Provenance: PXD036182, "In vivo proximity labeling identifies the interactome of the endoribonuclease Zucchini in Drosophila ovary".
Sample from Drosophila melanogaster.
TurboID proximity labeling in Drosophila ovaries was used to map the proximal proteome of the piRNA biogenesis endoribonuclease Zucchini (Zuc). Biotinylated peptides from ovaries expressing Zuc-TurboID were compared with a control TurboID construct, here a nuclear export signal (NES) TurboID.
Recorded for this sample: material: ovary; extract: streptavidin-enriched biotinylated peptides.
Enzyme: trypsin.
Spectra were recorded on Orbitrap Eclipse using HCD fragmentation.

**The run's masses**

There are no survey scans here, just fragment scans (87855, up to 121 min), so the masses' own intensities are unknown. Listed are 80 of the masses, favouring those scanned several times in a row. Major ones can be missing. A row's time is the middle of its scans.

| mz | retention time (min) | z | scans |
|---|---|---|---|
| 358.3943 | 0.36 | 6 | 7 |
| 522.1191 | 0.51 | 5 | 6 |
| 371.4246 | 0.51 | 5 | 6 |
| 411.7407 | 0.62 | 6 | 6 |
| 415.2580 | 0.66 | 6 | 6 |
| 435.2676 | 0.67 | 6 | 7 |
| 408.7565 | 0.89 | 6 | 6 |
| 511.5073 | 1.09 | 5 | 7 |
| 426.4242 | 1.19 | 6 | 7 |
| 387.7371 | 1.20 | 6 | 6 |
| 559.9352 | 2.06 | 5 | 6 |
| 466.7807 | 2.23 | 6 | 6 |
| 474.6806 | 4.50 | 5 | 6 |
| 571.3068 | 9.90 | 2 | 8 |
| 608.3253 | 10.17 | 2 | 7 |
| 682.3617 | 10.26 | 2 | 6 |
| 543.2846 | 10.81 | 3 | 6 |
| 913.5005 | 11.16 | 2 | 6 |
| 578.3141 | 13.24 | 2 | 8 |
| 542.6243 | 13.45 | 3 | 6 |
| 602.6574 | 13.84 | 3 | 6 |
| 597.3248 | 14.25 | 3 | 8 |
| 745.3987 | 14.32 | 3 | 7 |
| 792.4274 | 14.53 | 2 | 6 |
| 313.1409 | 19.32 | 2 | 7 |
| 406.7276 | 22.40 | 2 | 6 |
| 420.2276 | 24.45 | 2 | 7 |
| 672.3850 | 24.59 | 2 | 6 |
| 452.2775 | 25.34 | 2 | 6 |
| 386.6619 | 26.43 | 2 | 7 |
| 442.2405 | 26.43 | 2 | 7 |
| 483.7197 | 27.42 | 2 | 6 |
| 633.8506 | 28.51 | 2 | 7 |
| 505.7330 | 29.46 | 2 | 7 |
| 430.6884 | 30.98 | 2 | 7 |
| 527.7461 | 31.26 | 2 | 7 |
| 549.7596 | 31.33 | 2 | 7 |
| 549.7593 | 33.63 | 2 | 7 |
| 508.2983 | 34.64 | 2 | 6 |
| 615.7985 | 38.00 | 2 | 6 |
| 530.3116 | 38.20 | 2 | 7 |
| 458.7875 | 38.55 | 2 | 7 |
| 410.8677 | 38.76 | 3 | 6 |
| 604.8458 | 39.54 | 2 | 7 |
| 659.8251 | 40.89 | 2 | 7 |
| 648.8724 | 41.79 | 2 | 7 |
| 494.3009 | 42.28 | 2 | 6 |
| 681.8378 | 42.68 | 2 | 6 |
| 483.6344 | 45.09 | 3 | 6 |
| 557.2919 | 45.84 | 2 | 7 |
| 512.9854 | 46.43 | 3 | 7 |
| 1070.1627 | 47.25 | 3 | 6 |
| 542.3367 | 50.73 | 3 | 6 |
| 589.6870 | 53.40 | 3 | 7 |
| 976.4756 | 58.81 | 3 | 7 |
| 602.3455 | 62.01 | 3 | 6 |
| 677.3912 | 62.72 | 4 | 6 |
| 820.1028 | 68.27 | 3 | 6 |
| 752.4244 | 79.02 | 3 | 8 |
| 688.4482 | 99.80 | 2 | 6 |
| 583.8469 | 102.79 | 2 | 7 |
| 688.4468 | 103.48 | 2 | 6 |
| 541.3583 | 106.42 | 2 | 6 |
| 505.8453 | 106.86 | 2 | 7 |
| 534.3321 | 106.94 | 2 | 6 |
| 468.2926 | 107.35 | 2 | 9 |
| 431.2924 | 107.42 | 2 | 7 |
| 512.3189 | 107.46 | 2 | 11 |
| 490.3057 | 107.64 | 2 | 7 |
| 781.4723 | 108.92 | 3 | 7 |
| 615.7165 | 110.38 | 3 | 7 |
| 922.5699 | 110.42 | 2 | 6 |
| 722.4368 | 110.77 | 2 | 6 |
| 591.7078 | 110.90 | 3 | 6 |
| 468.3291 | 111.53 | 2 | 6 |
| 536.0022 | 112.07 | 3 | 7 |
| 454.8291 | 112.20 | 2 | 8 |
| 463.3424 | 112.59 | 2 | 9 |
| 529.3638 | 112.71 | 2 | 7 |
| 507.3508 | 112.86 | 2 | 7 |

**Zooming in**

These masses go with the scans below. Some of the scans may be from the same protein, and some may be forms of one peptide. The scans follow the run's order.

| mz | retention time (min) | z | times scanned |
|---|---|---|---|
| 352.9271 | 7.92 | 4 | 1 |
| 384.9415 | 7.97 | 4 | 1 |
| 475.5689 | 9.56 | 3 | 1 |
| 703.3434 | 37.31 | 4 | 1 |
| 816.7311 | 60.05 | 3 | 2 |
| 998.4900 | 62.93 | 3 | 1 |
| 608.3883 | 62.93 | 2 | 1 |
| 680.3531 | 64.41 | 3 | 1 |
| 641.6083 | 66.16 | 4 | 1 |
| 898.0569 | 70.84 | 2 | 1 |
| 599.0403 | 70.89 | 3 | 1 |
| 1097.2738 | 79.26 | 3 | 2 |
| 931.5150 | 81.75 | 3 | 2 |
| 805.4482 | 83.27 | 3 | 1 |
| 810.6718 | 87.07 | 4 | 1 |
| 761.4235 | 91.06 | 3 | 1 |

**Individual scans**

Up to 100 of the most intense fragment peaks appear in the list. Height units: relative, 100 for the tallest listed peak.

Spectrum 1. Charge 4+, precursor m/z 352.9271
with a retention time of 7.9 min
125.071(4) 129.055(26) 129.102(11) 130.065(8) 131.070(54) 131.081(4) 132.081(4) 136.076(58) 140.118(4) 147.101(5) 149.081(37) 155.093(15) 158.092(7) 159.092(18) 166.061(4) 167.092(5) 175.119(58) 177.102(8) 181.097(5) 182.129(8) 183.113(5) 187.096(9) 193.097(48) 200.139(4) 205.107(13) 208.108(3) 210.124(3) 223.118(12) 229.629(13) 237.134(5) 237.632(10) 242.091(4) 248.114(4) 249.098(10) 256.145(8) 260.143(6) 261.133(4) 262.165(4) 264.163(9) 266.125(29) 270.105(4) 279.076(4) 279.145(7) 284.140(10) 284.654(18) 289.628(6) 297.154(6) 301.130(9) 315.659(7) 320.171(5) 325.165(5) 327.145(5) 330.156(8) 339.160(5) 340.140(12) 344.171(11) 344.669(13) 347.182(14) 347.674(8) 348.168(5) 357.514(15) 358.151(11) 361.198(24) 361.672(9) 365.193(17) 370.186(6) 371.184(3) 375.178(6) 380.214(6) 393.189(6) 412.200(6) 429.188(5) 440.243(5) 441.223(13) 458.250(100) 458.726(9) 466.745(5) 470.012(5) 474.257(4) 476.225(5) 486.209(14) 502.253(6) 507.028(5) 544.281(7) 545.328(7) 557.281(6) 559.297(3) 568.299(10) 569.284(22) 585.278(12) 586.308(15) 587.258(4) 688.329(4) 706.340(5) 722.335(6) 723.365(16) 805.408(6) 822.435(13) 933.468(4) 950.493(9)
Interpreted peaks: 131.081 a(2)+, 136.076 immonium Y, 158.092 y(1)-NH3+, 159.092 immonium W, 175.119 y(1)+, 229.629 y(3)++, 344.171 y(2)-NH3+, 358.151 internal GYH, 361.198 y(2)+, 365.193 internal HQV, 412.200 b(7)++, 429.188 internal YHQ, 440.243 y(3)-H2O+, 441.223 y(3)-NH3+, 458.250 y(3)+, 476.225 b(8)++, 486.209 internal GYHQ, 502.253 internal HQVH, 544.281 y(8)++, 568.299 y(4)-H2O+, 569.284 y(4)-NH3+, 586.308 y(4)+, 587.258 b(5)+, 706.340 y(5)-NH3+, 723.365 y(5)+, 805.408 y(6)-NH3+, 822.435 y(6)+, 933.468 y(7)-NH3+, 950.493 y(7)+
Proposed peptide: TGYHQVHQPWR
Chance of being right: 0.99
Protein: Vitellogenin-2 (Yp2, P02844)

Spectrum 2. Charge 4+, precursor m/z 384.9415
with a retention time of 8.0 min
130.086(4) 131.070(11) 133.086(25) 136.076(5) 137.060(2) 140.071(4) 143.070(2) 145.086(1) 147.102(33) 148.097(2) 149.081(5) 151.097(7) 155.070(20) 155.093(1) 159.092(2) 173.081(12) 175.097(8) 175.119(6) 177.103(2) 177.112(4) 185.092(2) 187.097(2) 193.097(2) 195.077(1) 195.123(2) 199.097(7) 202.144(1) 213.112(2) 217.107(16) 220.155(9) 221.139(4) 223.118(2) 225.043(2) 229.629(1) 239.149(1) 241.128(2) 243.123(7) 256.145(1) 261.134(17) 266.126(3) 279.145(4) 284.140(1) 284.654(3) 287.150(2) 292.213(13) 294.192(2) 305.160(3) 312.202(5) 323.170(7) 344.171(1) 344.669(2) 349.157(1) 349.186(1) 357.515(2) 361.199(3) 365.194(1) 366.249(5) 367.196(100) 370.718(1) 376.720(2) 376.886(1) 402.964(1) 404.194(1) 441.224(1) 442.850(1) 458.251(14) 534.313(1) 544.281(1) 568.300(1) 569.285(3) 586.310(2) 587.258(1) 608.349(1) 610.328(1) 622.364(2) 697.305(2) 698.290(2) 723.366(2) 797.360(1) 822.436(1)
Relative to scan 1, the neutral mass is about 128.06 Da heavier. Shared peaks include scan 1's y(1)+, y(2)+, y(3)+, y(3)++, y(4)+, y(5)+, y(6)+ and y(8)++.
Interpreted peaks: 136.076 immonium Y, 159.092 immonium W, 175.119 y(1)+, 229.629 y(3)++, 344.171 y(2)-NH3+, 349.157 b(6)-H2O++, 361.199 y(2)+, 441.224 y(3)-NH3+, 458.251 y(3)+, 544.281 y(8)++, 568.300 y(4)-H2O+, 569.285 y(4)-NH3+, 586.310 y(4)+, 587.258 b(5)+, 697.305 b(6)-H2O+, 698.290 b(6)-NH3+, 723.366 y(5)+, 797.360 b(7)-NH3+, 822.436 y(6)+
Proposed peptide: QTGYHQVHQPWR
Chance of being right: 0.90
Protein: Vitellogenin-2 (Yp2, P02844)

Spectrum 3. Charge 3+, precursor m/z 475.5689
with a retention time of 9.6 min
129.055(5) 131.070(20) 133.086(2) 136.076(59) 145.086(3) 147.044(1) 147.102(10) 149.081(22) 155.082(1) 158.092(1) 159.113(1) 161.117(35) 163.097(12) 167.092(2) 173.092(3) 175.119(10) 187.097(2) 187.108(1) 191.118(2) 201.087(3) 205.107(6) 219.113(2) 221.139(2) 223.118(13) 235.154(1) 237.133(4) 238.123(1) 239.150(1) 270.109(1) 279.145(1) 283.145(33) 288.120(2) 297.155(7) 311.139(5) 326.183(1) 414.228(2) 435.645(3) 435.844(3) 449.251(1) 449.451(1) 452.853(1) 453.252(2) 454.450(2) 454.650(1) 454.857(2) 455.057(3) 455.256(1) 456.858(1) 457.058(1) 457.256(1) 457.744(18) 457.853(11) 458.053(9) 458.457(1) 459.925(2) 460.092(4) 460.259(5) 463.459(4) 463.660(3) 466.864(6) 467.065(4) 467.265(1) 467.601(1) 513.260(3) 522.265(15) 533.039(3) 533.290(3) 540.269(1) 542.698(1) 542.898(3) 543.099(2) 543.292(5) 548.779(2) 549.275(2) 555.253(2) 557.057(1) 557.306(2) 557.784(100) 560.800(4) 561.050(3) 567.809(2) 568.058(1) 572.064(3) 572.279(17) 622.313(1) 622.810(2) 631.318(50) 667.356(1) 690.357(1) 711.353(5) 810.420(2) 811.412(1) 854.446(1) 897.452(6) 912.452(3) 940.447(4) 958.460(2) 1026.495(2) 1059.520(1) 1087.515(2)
Interpreted peaks: 136.076 immonium Y, 155.082 internal PG, 158.092 y(1)-NH3+, 159.113 internal SV-CO, 173.092 internal AE-CO, 175.119 y(1)+, 187.108 internal SV, 191.118 internal FA-CO, 201.087 internal AE, 219.113 internal FA, 270.109 internal AES-H2O, 283.145 a(2)+, 288.120 internal AES, 311.139 b(2)+, 414.228 y(7)++, 457.744 y(8)++, 513.260 y(9)-H2O++, 522.265 y(9)++, 548.779 y(10)-H2O++, 549.275 y(10)-NH3++, 555.253 y(5)-NH3+, 557.784 y(10)++, 572.279 y(5)+, 622.313 y(11)-H2O++, 622.810 y(11)-NH3++, 631.318 y(11)++, 711.353 y(6)-NH3+, 810.420 y(7)-NH3+, 897.452 y(8)-NH3+, 1026.495 y(9)-NH3+
Proposed peptide: YFAESVRPGNER
Chance of being right: 0.99
Protein: Vitellogenin-2 (Yp2, P02844) (or a close relative)

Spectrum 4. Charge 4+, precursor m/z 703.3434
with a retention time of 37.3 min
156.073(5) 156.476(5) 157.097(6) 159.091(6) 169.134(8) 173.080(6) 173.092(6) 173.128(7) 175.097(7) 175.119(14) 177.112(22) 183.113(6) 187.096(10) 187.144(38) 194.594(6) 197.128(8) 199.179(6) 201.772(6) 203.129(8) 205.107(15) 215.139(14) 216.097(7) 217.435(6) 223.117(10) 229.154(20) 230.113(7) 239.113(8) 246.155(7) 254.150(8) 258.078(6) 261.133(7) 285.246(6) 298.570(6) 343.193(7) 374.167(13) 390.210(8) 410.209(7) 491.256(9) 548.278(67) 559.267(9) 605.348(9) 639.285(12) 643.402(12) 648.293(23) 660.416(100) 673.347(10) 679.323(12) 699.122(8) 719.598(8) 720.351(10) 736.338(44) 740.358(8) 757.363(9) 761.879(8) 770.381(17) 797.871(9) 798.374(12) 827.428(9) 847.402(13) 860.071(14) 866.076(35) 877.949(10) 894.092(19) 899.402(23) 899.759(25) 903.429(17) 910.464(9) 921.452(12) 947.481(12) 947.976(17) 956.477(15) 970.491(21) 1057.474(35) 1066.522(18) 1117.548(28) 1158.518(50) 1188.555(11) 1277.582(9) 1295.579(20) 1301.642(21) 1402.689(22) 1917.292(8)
Interpreted peaks: 175.119 y(1)+, 187.096 y(3)-NH3++, 187.144 a(2)+, 197.128 b(2)-H2O+, 215.139 b(2)+, 216.097 internal SQ, 239.113 internal HT, 254.150 b(3)-H2O+, 374.167 internal GTSQ, 390.210 y(3)+, 491.256 y(4)+, 548.278 y(5)+, 639.285 y(12)-H2O++, 648.293 y(12)++, 679.323 y(6)+, 736.338 y(7)+, 740.358 y(14)++, 797.871 y(15)++, 798.374 y(15)++ isotope, 847.402 y(16)++, 866.076 y(25)+++, 899.402 y(8)+, 899.759 y(26)+++, 947.481 b(19)-H2O++, 947.976 b(19)-H2O++ isotope, 956.477 b(19)++, 970.491 b(10)+, 1057.474 y(10)+, 1066.522 b(21)++, 1158.518 y(11)+, 1295.579 y(12)+, 1402.689 b(14)+
Proposed peptide: LTGLARGDADFVDAIHTSAYGMGTSQR
Chance of being right: 0.99
Protein: Vitellogenin-2 (Yp2, P02844)

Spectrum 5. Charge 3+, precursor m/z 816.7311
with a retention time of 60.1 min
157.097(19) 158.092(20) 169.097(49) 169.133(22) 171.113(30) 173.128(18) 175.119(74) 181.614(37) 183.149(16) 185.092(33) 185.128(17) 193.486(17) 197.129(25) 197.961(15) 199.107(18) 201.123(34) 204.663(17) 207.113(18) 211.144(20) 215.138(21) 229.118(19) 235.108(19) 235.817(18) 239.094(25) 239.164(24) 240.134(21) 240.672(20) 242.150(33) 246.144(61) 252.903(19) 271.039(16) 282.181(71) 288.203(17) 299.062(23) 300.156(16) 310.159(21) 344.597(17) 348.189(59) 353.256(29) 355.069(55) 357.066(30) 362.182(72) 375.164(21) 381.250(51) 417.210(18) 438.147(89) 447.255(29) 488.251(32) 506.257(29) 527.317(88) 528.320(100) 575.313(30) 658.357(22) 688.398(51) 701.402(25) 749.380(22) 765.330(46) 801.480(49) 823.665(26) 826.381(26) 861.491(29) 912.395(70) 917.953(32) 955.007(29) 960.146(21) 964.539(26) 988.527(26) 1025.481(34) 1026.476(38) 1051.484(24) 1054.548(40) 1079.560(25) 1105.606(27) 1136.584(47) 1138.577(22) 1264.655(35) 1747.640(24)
Interpreted peaks: 348.189 y(3)+, 447.255 y(4)+, 575.313 y(5)+, 688.398 y(6)+, 801.480 y(7)+, 964.539 y(8)+, 1079.560 y(9)+, 1136.584 y(10)+, 1264.655 y(11)+
Proposed peptide: GYMGIATDFDLQGDYILQVNSK
Chance of being right: 0.90
Protein: Vitellogenin-2 (Yp2, P02844)

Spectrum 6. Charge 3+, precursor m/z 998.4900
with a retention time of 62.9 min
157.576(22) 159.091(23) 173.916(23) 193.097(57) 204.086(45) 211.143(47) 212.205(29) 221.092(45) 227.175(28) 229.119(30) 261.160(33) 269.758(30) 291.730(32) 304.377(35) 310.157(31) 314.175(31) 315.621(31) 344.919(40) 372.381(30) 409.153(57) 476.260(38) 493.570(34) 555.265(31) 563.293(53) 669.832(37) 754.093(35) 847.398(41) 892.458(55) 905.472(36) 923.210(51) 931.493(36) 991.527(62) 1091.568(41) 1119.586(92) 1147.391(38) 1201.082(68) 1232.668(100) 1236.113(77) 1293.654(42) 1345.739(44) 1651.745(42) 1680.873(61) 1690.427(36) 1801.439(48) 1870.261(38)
Interpreted peaks: 193.097 a(2)+, 221.092 b(2)+, 409.153 b(4)+, 476.260 y(4)+, 563.293 y(5)+, 892.458 y(8)+, 991.527 y(9)+, 1119.586 y(10)+, 1232.668 y(11)+, 1236.113 y(22)++, 1345.739 y(12)+, 1680.873 y(15)+
Proposed peptide: GYMGIATDFDLQGDYILQVNSKSPFGR via the M+1 peak
Chance of being right: 0.90
Protein: Vitellogenin-2 (Yp2, P02844)

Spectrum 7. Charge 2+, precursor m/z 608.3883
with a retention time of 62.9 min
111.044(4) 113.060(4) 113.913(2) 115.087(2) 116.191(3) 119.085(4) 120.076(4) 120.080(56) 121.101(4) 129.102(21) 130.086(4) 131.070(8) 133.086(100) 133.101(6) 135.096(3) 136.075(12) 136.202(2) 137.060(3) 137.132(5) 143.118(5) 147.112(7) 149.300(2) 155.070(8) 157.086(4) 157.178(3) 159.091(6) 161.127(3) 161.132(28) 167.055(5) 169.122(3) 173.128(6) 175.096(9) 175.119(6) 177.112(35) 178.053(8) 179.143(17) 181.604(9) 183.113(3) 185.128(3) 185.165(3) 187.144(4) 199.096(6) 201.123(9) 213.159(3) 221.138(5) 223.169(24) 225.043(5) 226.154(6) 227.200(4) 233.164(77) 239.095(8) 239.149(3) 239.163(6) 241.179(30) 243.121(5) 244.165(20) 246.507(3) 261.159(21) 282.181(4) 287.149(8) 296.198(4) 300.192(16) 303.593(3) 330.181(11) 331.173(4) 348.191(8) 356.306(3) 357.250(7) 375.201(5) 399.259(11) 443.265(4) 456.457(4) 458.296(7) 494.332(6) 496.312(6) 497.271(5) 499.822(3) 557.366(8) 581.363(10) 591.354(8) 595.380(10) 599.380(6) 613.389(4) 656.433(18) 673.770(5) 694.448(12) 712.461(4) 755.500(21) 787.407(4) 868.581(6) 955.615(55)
Interpreted peaks: 120.080 immonium F, 129.102 y(1)-H2O+, 130.086 y(1)-NH3+, 147.112 y(1)+, 226.154 y(2)-H2O+, 233.164 a(2)+, 244.165 y(2)+, 261.159 b(2)+, 282.181 internal SLV-H2O, 300.192 internal SLV, 330.181 b(3)-H2O+, 348.191 b(3)+, 357.250 y(3)+, 399.259 internal SLVV, 443.265 b(4)-H2O+, 458.296 y(4)+, 557.366 y(5)+, 599.380 precursor-H2O++, 656.433 y(6)+, 755.500 y(7)+, 868.581 y(8)+, 955.615 y(9)+
Proposed peptide: FISLVVVTLPK
Chance of being right: 0.99
Protein: ORM1-like protein (ORMDL, Q9VP04)

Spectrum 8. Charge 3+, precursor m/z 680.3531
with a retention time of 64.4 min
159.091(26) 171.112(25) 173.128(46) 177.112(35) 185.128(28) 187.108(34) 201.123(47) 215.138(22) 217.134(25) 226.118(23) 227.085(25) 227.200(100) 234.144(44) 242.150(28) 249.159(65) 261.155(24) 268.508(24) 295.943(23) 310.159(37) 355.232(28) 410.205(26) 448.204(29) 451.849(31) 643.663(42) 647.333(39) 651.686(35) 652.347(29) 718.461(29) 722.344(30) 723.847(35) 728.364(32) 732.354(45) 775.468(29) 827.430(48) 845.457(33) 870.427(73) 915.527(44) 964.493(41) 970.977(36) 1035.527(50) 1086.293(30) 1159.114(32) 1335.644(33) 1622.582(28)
Interpreted peaks: 159.091 immonium W, 187.108 b(2)+, 234.144 y(2)+, 647.333 b(11)-H2O++, 723.847 y(12)-NH3++, 728.364 y(6)+, 732.354 y(12)++, 827.430 y(7)+, 870.427 y(14)++, 964.493 y(8)+, 1035.527 y(9)+, 1335.644 y(11)+
Proposed peptide: VSIYLQNWAHVMSYISK
Chance of being right: 0.99
Protein: COP9 signalosome complex subunit 1b (CSN1b, Q9VVU5)

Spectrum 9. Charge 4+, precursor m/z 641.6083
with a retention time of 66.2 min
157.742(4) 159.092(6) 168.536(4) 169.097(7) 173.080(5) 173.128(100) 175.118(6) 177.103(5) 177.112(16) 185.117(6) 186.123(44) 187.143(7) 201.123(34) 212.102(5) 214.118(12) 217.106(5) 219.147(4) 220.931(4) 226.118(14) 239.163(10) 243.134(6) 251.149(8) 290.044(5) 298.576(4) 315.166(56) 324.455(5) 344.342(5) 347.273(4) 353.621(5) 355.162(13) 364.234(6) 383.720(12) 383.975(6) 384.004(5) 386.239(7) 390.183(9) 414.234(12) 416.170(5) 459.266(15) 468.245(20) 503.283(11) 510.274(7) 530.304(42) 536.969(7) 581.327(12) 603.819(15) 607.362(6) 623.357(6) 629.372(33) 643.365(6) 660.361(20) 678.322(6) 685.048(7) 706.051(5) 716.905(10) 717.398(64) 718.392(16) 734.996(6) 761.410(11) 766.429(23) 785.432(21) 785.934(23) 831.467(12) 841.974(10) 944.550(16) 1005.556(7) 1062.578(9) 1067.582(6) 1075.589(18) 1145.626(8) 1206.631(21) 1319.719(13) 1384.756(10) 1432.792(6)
Interpreted peaks: 169.097 internal PA, 173.128 a(2)+, 175.118 y(1)+, 186.123 internal VN-CO, 201.123 b(2)+, 214.118 internal VN, 226.118 internal PQ, 243.134 internal EI, 251.149 internal IH, 315.166 b(3)+, 355.162 internal PQE, 364.234 internal IIH, 383.720 y(8)++, 386.239 a(4)+, 414.234 b(4)+, 459.266 y(5)+, 468.245 internal PQEI, 503.283 y(11)++, 530.304 y(6)+, 581.327 internal PQEII, 603.819 y(14)++, 629.372 y(7)+, 660.361 y(15)++, 685.048 y(21)+++, 716.905 y(16)++, 717.398 y(22)+++, 718.392 internal PQEIIH, 766.429 y(8)+, 785.432 y(17)++, 785.934 y(17)++ isotope, 841.974 y(18)++, 1005.556 y(11)+, 1062.578 y(12)+, 1075.589 y(22)++, 1206.631 y(14)+, 1319.719 y(15)+, 1432.792 y(16)+
Proposed peptide: TVNVPQEIIHLIGSGPAAHVAGVAGR
Chance of being right: 0.99
Protein: Vitellogenin-2 (Yp2, P02844)

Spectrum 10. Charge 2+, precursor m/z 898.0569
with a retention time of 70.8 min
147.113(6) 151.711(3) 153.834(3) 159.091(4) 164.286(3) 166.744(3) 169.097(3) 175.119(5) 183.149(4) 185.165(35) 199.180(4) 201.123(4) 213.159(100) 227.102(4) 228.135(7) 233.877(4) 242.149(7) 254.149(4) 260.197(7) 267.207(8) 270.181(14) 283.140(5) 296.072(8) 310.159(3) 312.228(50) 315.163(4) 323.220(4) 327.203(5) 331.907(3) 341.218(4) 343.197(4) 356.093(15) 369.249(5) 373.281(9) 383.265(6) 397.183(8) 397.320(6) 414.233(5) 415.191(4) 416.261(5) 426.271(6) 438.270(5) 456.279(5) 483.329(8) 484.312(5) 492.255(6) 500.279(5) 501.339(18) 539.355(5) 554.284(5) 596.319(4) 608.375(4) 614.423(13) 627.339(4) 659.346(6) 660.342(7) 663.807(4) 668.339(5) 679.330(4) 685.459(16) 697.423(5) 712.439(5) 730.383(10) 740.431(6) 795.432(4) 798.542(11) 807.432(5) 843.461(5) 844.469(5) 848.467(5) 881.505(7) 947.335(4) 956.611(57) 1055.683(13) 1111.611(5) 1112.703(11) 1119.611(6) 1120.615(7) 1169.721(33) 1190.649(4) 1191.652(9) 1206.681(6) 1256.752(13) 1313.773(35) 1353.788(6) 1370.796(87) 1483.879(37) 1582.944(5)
Interpreted peaks: 147.113 y(1)+, 185.165 a(2)+, 213.159 b(2)+, 228.135 internal LGG, 242.149 internal IQ, 260.197 y(2)+, 270.181 internal VLG, 312.228 b(3)+, 315.163 internal LGGS, 327.203 internal VLGG, 343.197 internal GTLA, 373.281 y(3)+, 383.265 internal LVLG, 426.271 internal LAIQ, 483.329 y(4)-H2O+, 484.312 y(4)-NH3+, 501.339 y(4)+, 539.355 b(6)+, 608.375 b(7)-H2O+, 614.423 y(5)+, 685.459 y(6)+, 712.439 a(9)+, 740.431 b(9)+, 798.542 y(7)+, 956.611 y(9)+, 1055.683 y(10)+, 1112.703 y(11)+, 1169.721 y(12)+, 1256.752 y(13)+, 1313.773 y(14)+, 1370.796 y(15)+, 1483.879 y(16)+, 1582.944 y(17)+
Proposed peptide: VLVLGGSGGVGTLAIQILK
Chance of being right: 0.99
Protein: NAD(P)H oxidoreductase RTN4IP1, mitochondrial (Rtn4ip1, Q8IPZ3)
Looks chimeric with: FPGGKVPAFETAEGQYLSESNAIAYLLANEQLR [z=4] - 175.119 y(1)+, 416.261 y(3)+, 659.346 y(5)+, 730.383 y(6)+, 1119.611 y(9)+, 1190.649 y(10)+

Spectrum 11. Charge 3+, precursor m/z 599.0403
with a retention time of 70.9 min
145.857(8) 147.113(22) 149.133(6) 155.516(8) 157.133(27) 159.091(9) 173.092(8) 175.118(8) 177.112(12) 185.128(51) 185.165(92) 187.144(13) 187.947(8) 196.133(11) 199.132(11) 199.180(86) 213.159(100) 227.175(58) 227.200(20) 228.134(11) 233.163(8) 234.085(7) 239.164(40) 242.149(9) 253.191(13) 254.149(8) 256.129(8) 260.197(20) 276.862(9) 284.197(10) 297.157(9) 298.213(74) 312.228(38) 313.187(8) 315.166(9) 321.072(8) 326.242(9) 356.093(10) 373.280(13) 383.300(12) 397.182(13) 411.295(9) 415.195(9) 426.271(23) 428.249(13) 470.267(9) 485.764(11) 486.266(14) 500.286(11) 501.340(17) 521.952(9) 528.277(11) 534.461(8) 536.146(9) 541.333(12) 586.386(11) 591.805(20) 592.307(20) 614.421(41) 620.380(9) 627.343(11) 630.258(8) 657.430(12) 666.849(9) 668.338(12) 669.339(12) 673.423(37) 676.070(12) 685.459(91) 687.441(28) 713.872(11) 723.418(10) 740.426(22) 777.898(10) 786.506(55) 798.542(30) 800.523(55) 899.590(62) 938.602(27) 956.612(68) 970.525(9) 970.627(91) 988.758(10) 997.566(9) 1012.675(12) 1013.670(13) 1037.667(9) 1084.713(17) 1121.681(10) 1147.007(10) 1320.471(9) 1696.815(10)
The same neutral mass as scan 10, at another charge and at about the same time. The peaks in common include that scan's y(1)+, y(2)+, y(3)+, y(4)+, y(5)+, y(6)+, y(7)+ and y(9)+.
Interpreted peaks: 147.113 y(1)+, 185.165 a(2)+, 187.144 y(3)++, 213.159 b(2)+, 228.134 internal LGG, 260.197 y(2)+, 312.228 b(3)+, 313.187 internal AIQ, 315.166 internal LGGS, 326.242 internal LVL, 373.280 y(3)+, 426.271 internal LAIQ, 501.340 y(4)+, 614.421 y(5)+, 685.459 y(6)+, 740.426 b(9)+, 798.542 y(7)+, 899.590 y(8)+, 938.602 y(9)-H2O+, 956.612 y(9)+, 997.566 b(12)+, 1037.667 y(10)-H2O+
Proposed peptide: VLVLGGSGGVGTLAIQILK
Chance of being right: 0.99
Protein: NAD(P)H oxidoreductase RTN4IP1, mitochondrial (Rtn4ip1, Q8IPZ3)
Looks chimeric with: LLAILSLNIVK [z=2] - 227.175 b(2)+, 298.213 b(3)+, 411.295 b(4)+, 673.423 y(6)+, 786.506 y(7)+, 970.627 y(9)+

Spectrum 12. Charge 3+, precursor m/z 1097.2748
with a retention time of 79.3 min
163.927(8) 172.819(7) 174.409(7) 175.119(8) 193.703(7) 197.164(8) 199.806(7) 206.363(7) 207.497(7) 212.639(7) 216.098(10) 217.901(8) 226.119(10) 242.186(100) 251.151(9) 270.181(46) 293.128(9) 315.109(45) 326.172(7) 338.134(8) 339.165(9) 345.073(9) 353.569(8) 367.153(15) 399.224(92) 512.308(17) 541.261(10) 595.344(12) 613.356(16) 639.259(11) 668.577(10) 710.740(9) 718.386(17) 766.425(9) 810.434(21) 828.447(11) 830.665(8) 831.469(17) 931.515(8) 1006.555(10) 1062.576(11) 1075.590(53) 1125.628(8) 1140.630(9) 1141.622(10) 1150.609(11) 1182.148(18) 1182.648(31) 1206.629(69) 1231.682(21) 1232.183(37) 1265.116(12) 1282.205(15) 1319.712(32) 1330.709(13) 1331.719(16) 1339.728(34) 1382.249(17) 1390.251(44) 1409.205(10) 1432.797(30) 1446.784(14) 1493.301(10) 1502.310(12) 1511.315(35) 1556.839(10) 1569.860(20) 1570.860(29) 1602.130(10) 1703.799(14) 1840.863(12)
Interpreted peaks: 175.119 y(1)+, 216.098 internal TN, 226.119 internal PQ, 242.186 a(2)+, 251.151 internal IH, 270.181 b(2)+, 399.224 b(3)+, 512.308 b(4)+, 595.344 b(5)-H2O+, 613.356 b(5)+, 718.386 internal PQEIIH, 766.425 y(8)+, 810.434 b(7)-H2O+, 828.447 b(7)+, 1062.576 y(12)+, 1075.590 y(22)++, 1140.630 b(10)+, 1182.148 y(24)++, 1182.648 b(22)-H2O++, 1206.629 y(14)+, 1231.682 y(25)++, 1232.183 y(25)++ isotope, 1282.205 y(26)++, 1319.712 y(15)+, 1330.709 y(27)-NH3++, 1432.797 y(16)+, 1502.310 y(30)-NH3++, 1569.860 y(17)+, 1570.860 y(17)+ isotope
Proposed peptide: [Carbamidomethyl]-LVELTNTVNVPQEIIHLIGSGPAAHVAGVAGR
Chance of being right: 0.40
Protein: Vitellogenin-2 (Yp2, P02844), if the peptide is right

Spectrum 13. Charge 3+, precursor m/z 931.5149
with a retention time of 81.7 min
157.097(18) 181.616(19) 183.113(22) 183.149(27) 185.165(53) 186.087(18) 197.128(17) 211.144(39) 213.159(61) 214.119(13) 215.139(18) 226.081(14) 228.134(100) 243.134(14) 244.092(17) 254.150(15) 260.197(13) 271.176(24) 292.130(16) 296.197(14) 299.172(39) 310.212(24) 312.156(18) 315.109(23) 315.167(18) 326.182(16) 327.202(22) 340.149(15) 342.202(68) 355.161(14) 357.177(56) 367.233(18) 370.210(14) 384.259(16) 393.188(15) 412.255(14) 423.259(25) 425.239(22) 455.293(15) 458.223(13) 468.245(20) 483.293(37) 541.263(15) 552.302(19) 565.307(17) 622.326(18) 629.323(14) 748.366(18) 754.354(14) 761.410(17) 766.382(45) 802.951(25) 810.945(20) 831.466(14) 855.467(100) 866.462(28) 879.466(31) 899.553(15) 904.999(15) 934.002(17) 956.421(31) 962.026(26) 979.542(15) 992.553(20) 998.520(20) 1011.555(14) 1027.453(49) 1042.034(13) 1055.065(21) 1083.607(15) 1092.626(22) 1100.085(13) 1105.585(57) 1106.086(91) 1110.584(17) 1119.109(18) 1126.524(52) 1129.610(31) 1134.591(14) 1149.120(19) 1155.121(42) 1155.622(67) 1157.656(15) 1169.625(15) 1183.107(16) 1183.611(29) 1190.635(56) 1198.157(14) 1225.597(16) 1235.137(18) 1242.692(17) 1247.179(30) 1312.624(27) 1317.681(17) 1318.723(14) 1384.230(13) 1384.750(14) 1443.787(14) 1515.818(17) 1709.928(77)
Interpreted peaks: 185.165 a(2)+, 213.159 b(2)+, 315.167 internal NTV, 326.182 y(3)+, 342.202 b(3)+, 355.161 internal PQE, 458.223 internal ELTN, 468.245 internal PQEI, 565.307 y(6)+, 622.326 y(7)+, 748.366 y(9)-H2O+, 766.382 y(9)+, 855.467 y(17)++, 879.466 y(10)+, 904.999 y(18)++, 962.026 y(19)++, 992.553 y(11)+, 1011.555 y(20)++, 1083.607 b(10)+, 1110.584 y(22)-NH3++, 1119.109 y(22)++, 1129.610 y(12)+, 1169.625 y(23)++, 1242.692 y(13)+, 1709.928 y(17)+
Proposed peptide: LVELTNTVNVPQEIIHLIGSGPAAHVA
Chance of being right: 0.99
Protein: Vitellogenin-2 (Yp2, P02844)

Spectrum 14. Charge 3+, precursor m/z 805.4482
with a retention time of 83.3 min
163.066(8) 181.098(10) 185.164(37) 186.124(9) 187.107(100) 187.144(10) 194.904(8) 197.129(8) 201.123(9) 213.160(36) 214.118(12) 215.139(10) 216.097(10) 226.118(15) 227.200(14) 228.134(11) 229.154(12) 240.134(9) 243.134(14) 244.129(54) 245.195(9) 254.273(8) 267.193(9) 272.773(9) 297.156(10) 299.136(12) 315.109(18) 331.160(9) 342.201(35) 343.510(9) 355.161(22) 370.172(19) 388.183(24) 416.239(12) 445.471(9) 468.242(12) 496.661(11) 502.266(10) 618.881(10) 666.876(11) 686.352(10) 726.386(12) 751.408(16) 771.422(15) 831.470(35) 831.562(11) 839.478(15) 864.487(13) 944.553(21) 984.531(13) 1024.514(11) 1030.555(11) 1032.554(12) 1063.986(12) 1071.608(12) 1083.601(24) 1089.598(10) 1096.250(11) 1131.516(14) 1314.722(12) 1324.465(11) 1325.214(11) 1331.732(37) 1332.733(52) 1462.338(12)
Against scan 13, the neutral mass is about 378.20 Da lighter. The peaks in common include that scan's b(2)+, b(3)+ and b(10)+. Shifted by that mass: that scan's y(6)+ to 187.107 (y(2)+ here), y(7)+ to 244.129 (y(3)+ here), y(9)+ to 388.183 (y(5)+ here), y(12)+ to 751.408 (y(8)+ here), y(13)+ to 864.487 (y(9)+ here).
Interpreted peaks: 185.164 a(2)+, 186.124 internal VN-CO, 187.107 y(2)+, 187.144 internal LT-CO, 197.129 internal VP, 201.123 internal TV, 213.160 b(2)+, 214.118 internal VN, 215.139 internal LT, 216.097 internal TN, 226.118 y(3)-H2O+, 243.134 internal EL, 244.129 y(3)+, 299.136 internal GSGP, 331.160 y(4)+, 342.201 b(3)+, 355.161 internal PQE, 370.172 y(5)-H2O+, 388.183 y(5)+, 468.242 internal PQEI, 751.408 y(8)+, 771.422 b(7)+, 864.487 y(9)+, 984.531 b(9)+, 1083.601 b(10)+, 1331.732 y(13)+, 1332.733 y(13)+ isotope
Proposed peptide: LVELTNTVNVPQEIIHLIGSGPA
Chance of being right: 0.99
Protein: Vitellogenin-2 (Yp2, P02844)

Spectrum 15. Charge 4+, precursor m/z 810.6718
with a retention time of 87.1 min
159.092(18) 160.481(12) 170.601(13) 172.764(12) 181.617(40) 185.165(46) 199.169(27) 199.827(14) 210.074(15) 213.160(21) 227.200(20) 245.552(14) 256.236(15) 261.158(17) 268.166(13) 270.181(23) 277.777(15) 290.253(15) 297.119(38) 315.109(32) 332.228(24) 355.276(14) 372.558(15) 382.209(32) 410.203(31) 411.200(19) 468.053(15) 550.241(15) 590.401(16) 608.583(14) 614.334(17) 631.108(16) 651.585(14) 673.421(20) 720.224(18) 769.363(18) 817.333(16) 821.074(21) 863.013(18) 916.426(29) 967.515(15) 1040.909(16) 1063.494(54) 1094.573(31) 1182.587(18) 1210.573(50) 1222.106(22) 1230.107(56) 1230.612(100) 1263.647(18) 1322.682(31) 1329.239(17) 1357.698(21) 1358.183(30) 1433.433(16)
Interpreted peaks: 185.165 a(2)+, 213.160 b(2)+, 270.181 b(3)+, 332.228 y(3)+, 673.421 y(6)+, 1094.573 y(9)+, 1230.107 y(20)++, 1230.612 y(20)++ isotope, 1322.682 y(11)-H2O+, 1357.698 y(23)++
Proposed peptide: IVGANAAALPEFEERVTMFVYEELIDGKK
Chance of being right: 0.90
Protein: Glycerol-3-phosphate dehydrogenase [NAD(+)], cytoplasmic (Gpdh1, P13706)

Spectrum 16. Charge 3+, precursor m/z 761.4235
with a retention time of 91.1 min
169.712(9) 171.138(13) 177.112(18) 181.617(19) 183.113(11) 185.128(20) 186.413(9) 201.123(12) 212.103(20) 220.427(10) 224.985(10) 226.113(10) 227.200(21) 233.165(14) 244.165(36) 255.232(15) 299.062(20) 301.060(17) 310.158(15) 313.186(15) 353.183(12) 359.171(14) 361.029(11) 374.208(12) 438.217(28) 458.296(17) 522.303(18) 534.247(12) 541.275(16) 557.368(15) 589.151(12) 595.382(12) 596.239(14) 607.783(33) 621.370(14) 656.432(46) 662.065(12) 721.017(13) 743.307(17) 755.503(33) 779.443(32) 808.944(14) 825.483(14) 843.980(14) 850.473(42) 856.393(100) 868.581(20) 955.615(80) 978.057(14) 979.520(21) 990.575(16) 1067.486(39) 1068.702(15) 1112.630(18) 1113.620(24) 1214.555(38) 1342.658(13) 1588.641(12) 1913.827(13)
Compared with scan 7, the neutral mass is about 1066.49 Da heavier. The peaks in common include scan 7's y(2)+, y(4)+, y(5)+, y(6)+, y(7)+, y(8)+ and y(9)+.
Interpreted peaks: 183.113 internal IS-H2O, 201.123 internal IS, 212.103 internal PN, 244.165 y(2)+, 359.171 internal PNF, 458.296 y(4)+, 534.247 b(9)++, 557.368 y(5)+, 596.239 b(5)+, 607.783 b(10)++, 656.432 y(6)+, 743.307 b(6)+, 755.503 y(7)+, 856.393 b(7)+, 868.581 y(8)+, 955.615 y(9)+, 1067.486 b(9)+, 1068.702 y(10)+, 1214.555 b(10)+
Proposed peptide: NNTEHFIPNFISLVVVTLPK
Chance of being right: 0.99
Protein: ORM1-like protein (ORMDL, Q9VP04)

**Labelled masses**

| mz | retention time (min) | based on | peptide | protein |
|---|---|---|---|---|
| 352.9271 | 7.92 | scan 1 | TGYHQVHQPWR | Yp2 |
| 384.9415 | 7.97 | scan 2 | QTGYHQVHQPWR | Yp2 |
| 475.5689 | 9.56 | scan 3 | YFAESVRPGNER | Yp2 (or a close relative) |
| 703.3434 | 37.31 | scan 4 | LTGLARGDADFVDAIHTSAYGMGTSQR | Yp2 |
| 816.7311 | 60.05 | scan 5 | GYMGIATDFDLQGDYILQVNSK | Yp2 |
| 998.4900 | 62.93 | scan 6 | GYMGIATDFDLQGDYILQVNSKSPFGR via the M+1 peak | Yp2 |
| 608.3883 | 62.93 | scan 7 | FISLVVVTLPK | ORMDL |
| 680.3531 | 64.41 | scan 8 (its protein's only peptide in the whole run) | VSIYLQNWAHVMSYISK | CSN1b (rests on one peptide) |
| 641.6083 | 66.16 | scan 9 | TVNVPQEIIHLIGSGPAAHVAGVAGR | Yp2 |
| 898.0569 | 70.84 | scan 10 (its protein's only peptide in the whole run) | VLVLGGSGGVGTLAIQILK | Rtn4ip1 (rests on one peptide) |
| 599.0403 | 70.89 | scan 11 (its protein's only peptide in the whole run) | VLVLGGSGGVGTLAIQILK | Rtn4ip1 (rests on one peptide) |
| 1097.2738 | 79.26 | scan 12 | [Carbamidomethyl]-LVELTNTVNVPQEIIHLIGSGPAAHVAGVAGR (only a guess) | Yp2, if the peptide is right |
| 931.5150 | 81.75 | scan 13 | LVELTNTVNVPQEIIHLIGSGPAAHVA | Yp2 |
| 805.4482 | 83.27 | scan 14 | LVELTNTVNVPQEIIHLIGSGPA | Yp2 |
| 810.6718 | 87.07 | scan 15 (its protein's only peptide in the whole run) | IVGANAAALPEFEERVTMFVYEELIDGKK | Gpdh1 (rests on one peptide) |
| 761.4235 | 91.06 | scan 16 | NNTEHFIPNFISLVVVTLPK | ORMDL |

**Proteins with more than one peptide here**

- Scans 1, 2, 3, 4, 5, 6, 9, 13 and 14: 9 peptides of Vitellogenin-2 (Yp2, P02844). These scans cover residues 236-267, 296-322, 353-364, 387-413 and 420-431 of its 442 residues. 1 of the peptides could also come from a close relative. Scan 12 may belong here too.
- Scans 7 and 16: 2 peptides of ORM1-like protein (ORMDL, Q9VP04). These scans cover residues 120-139 of its 154 residues.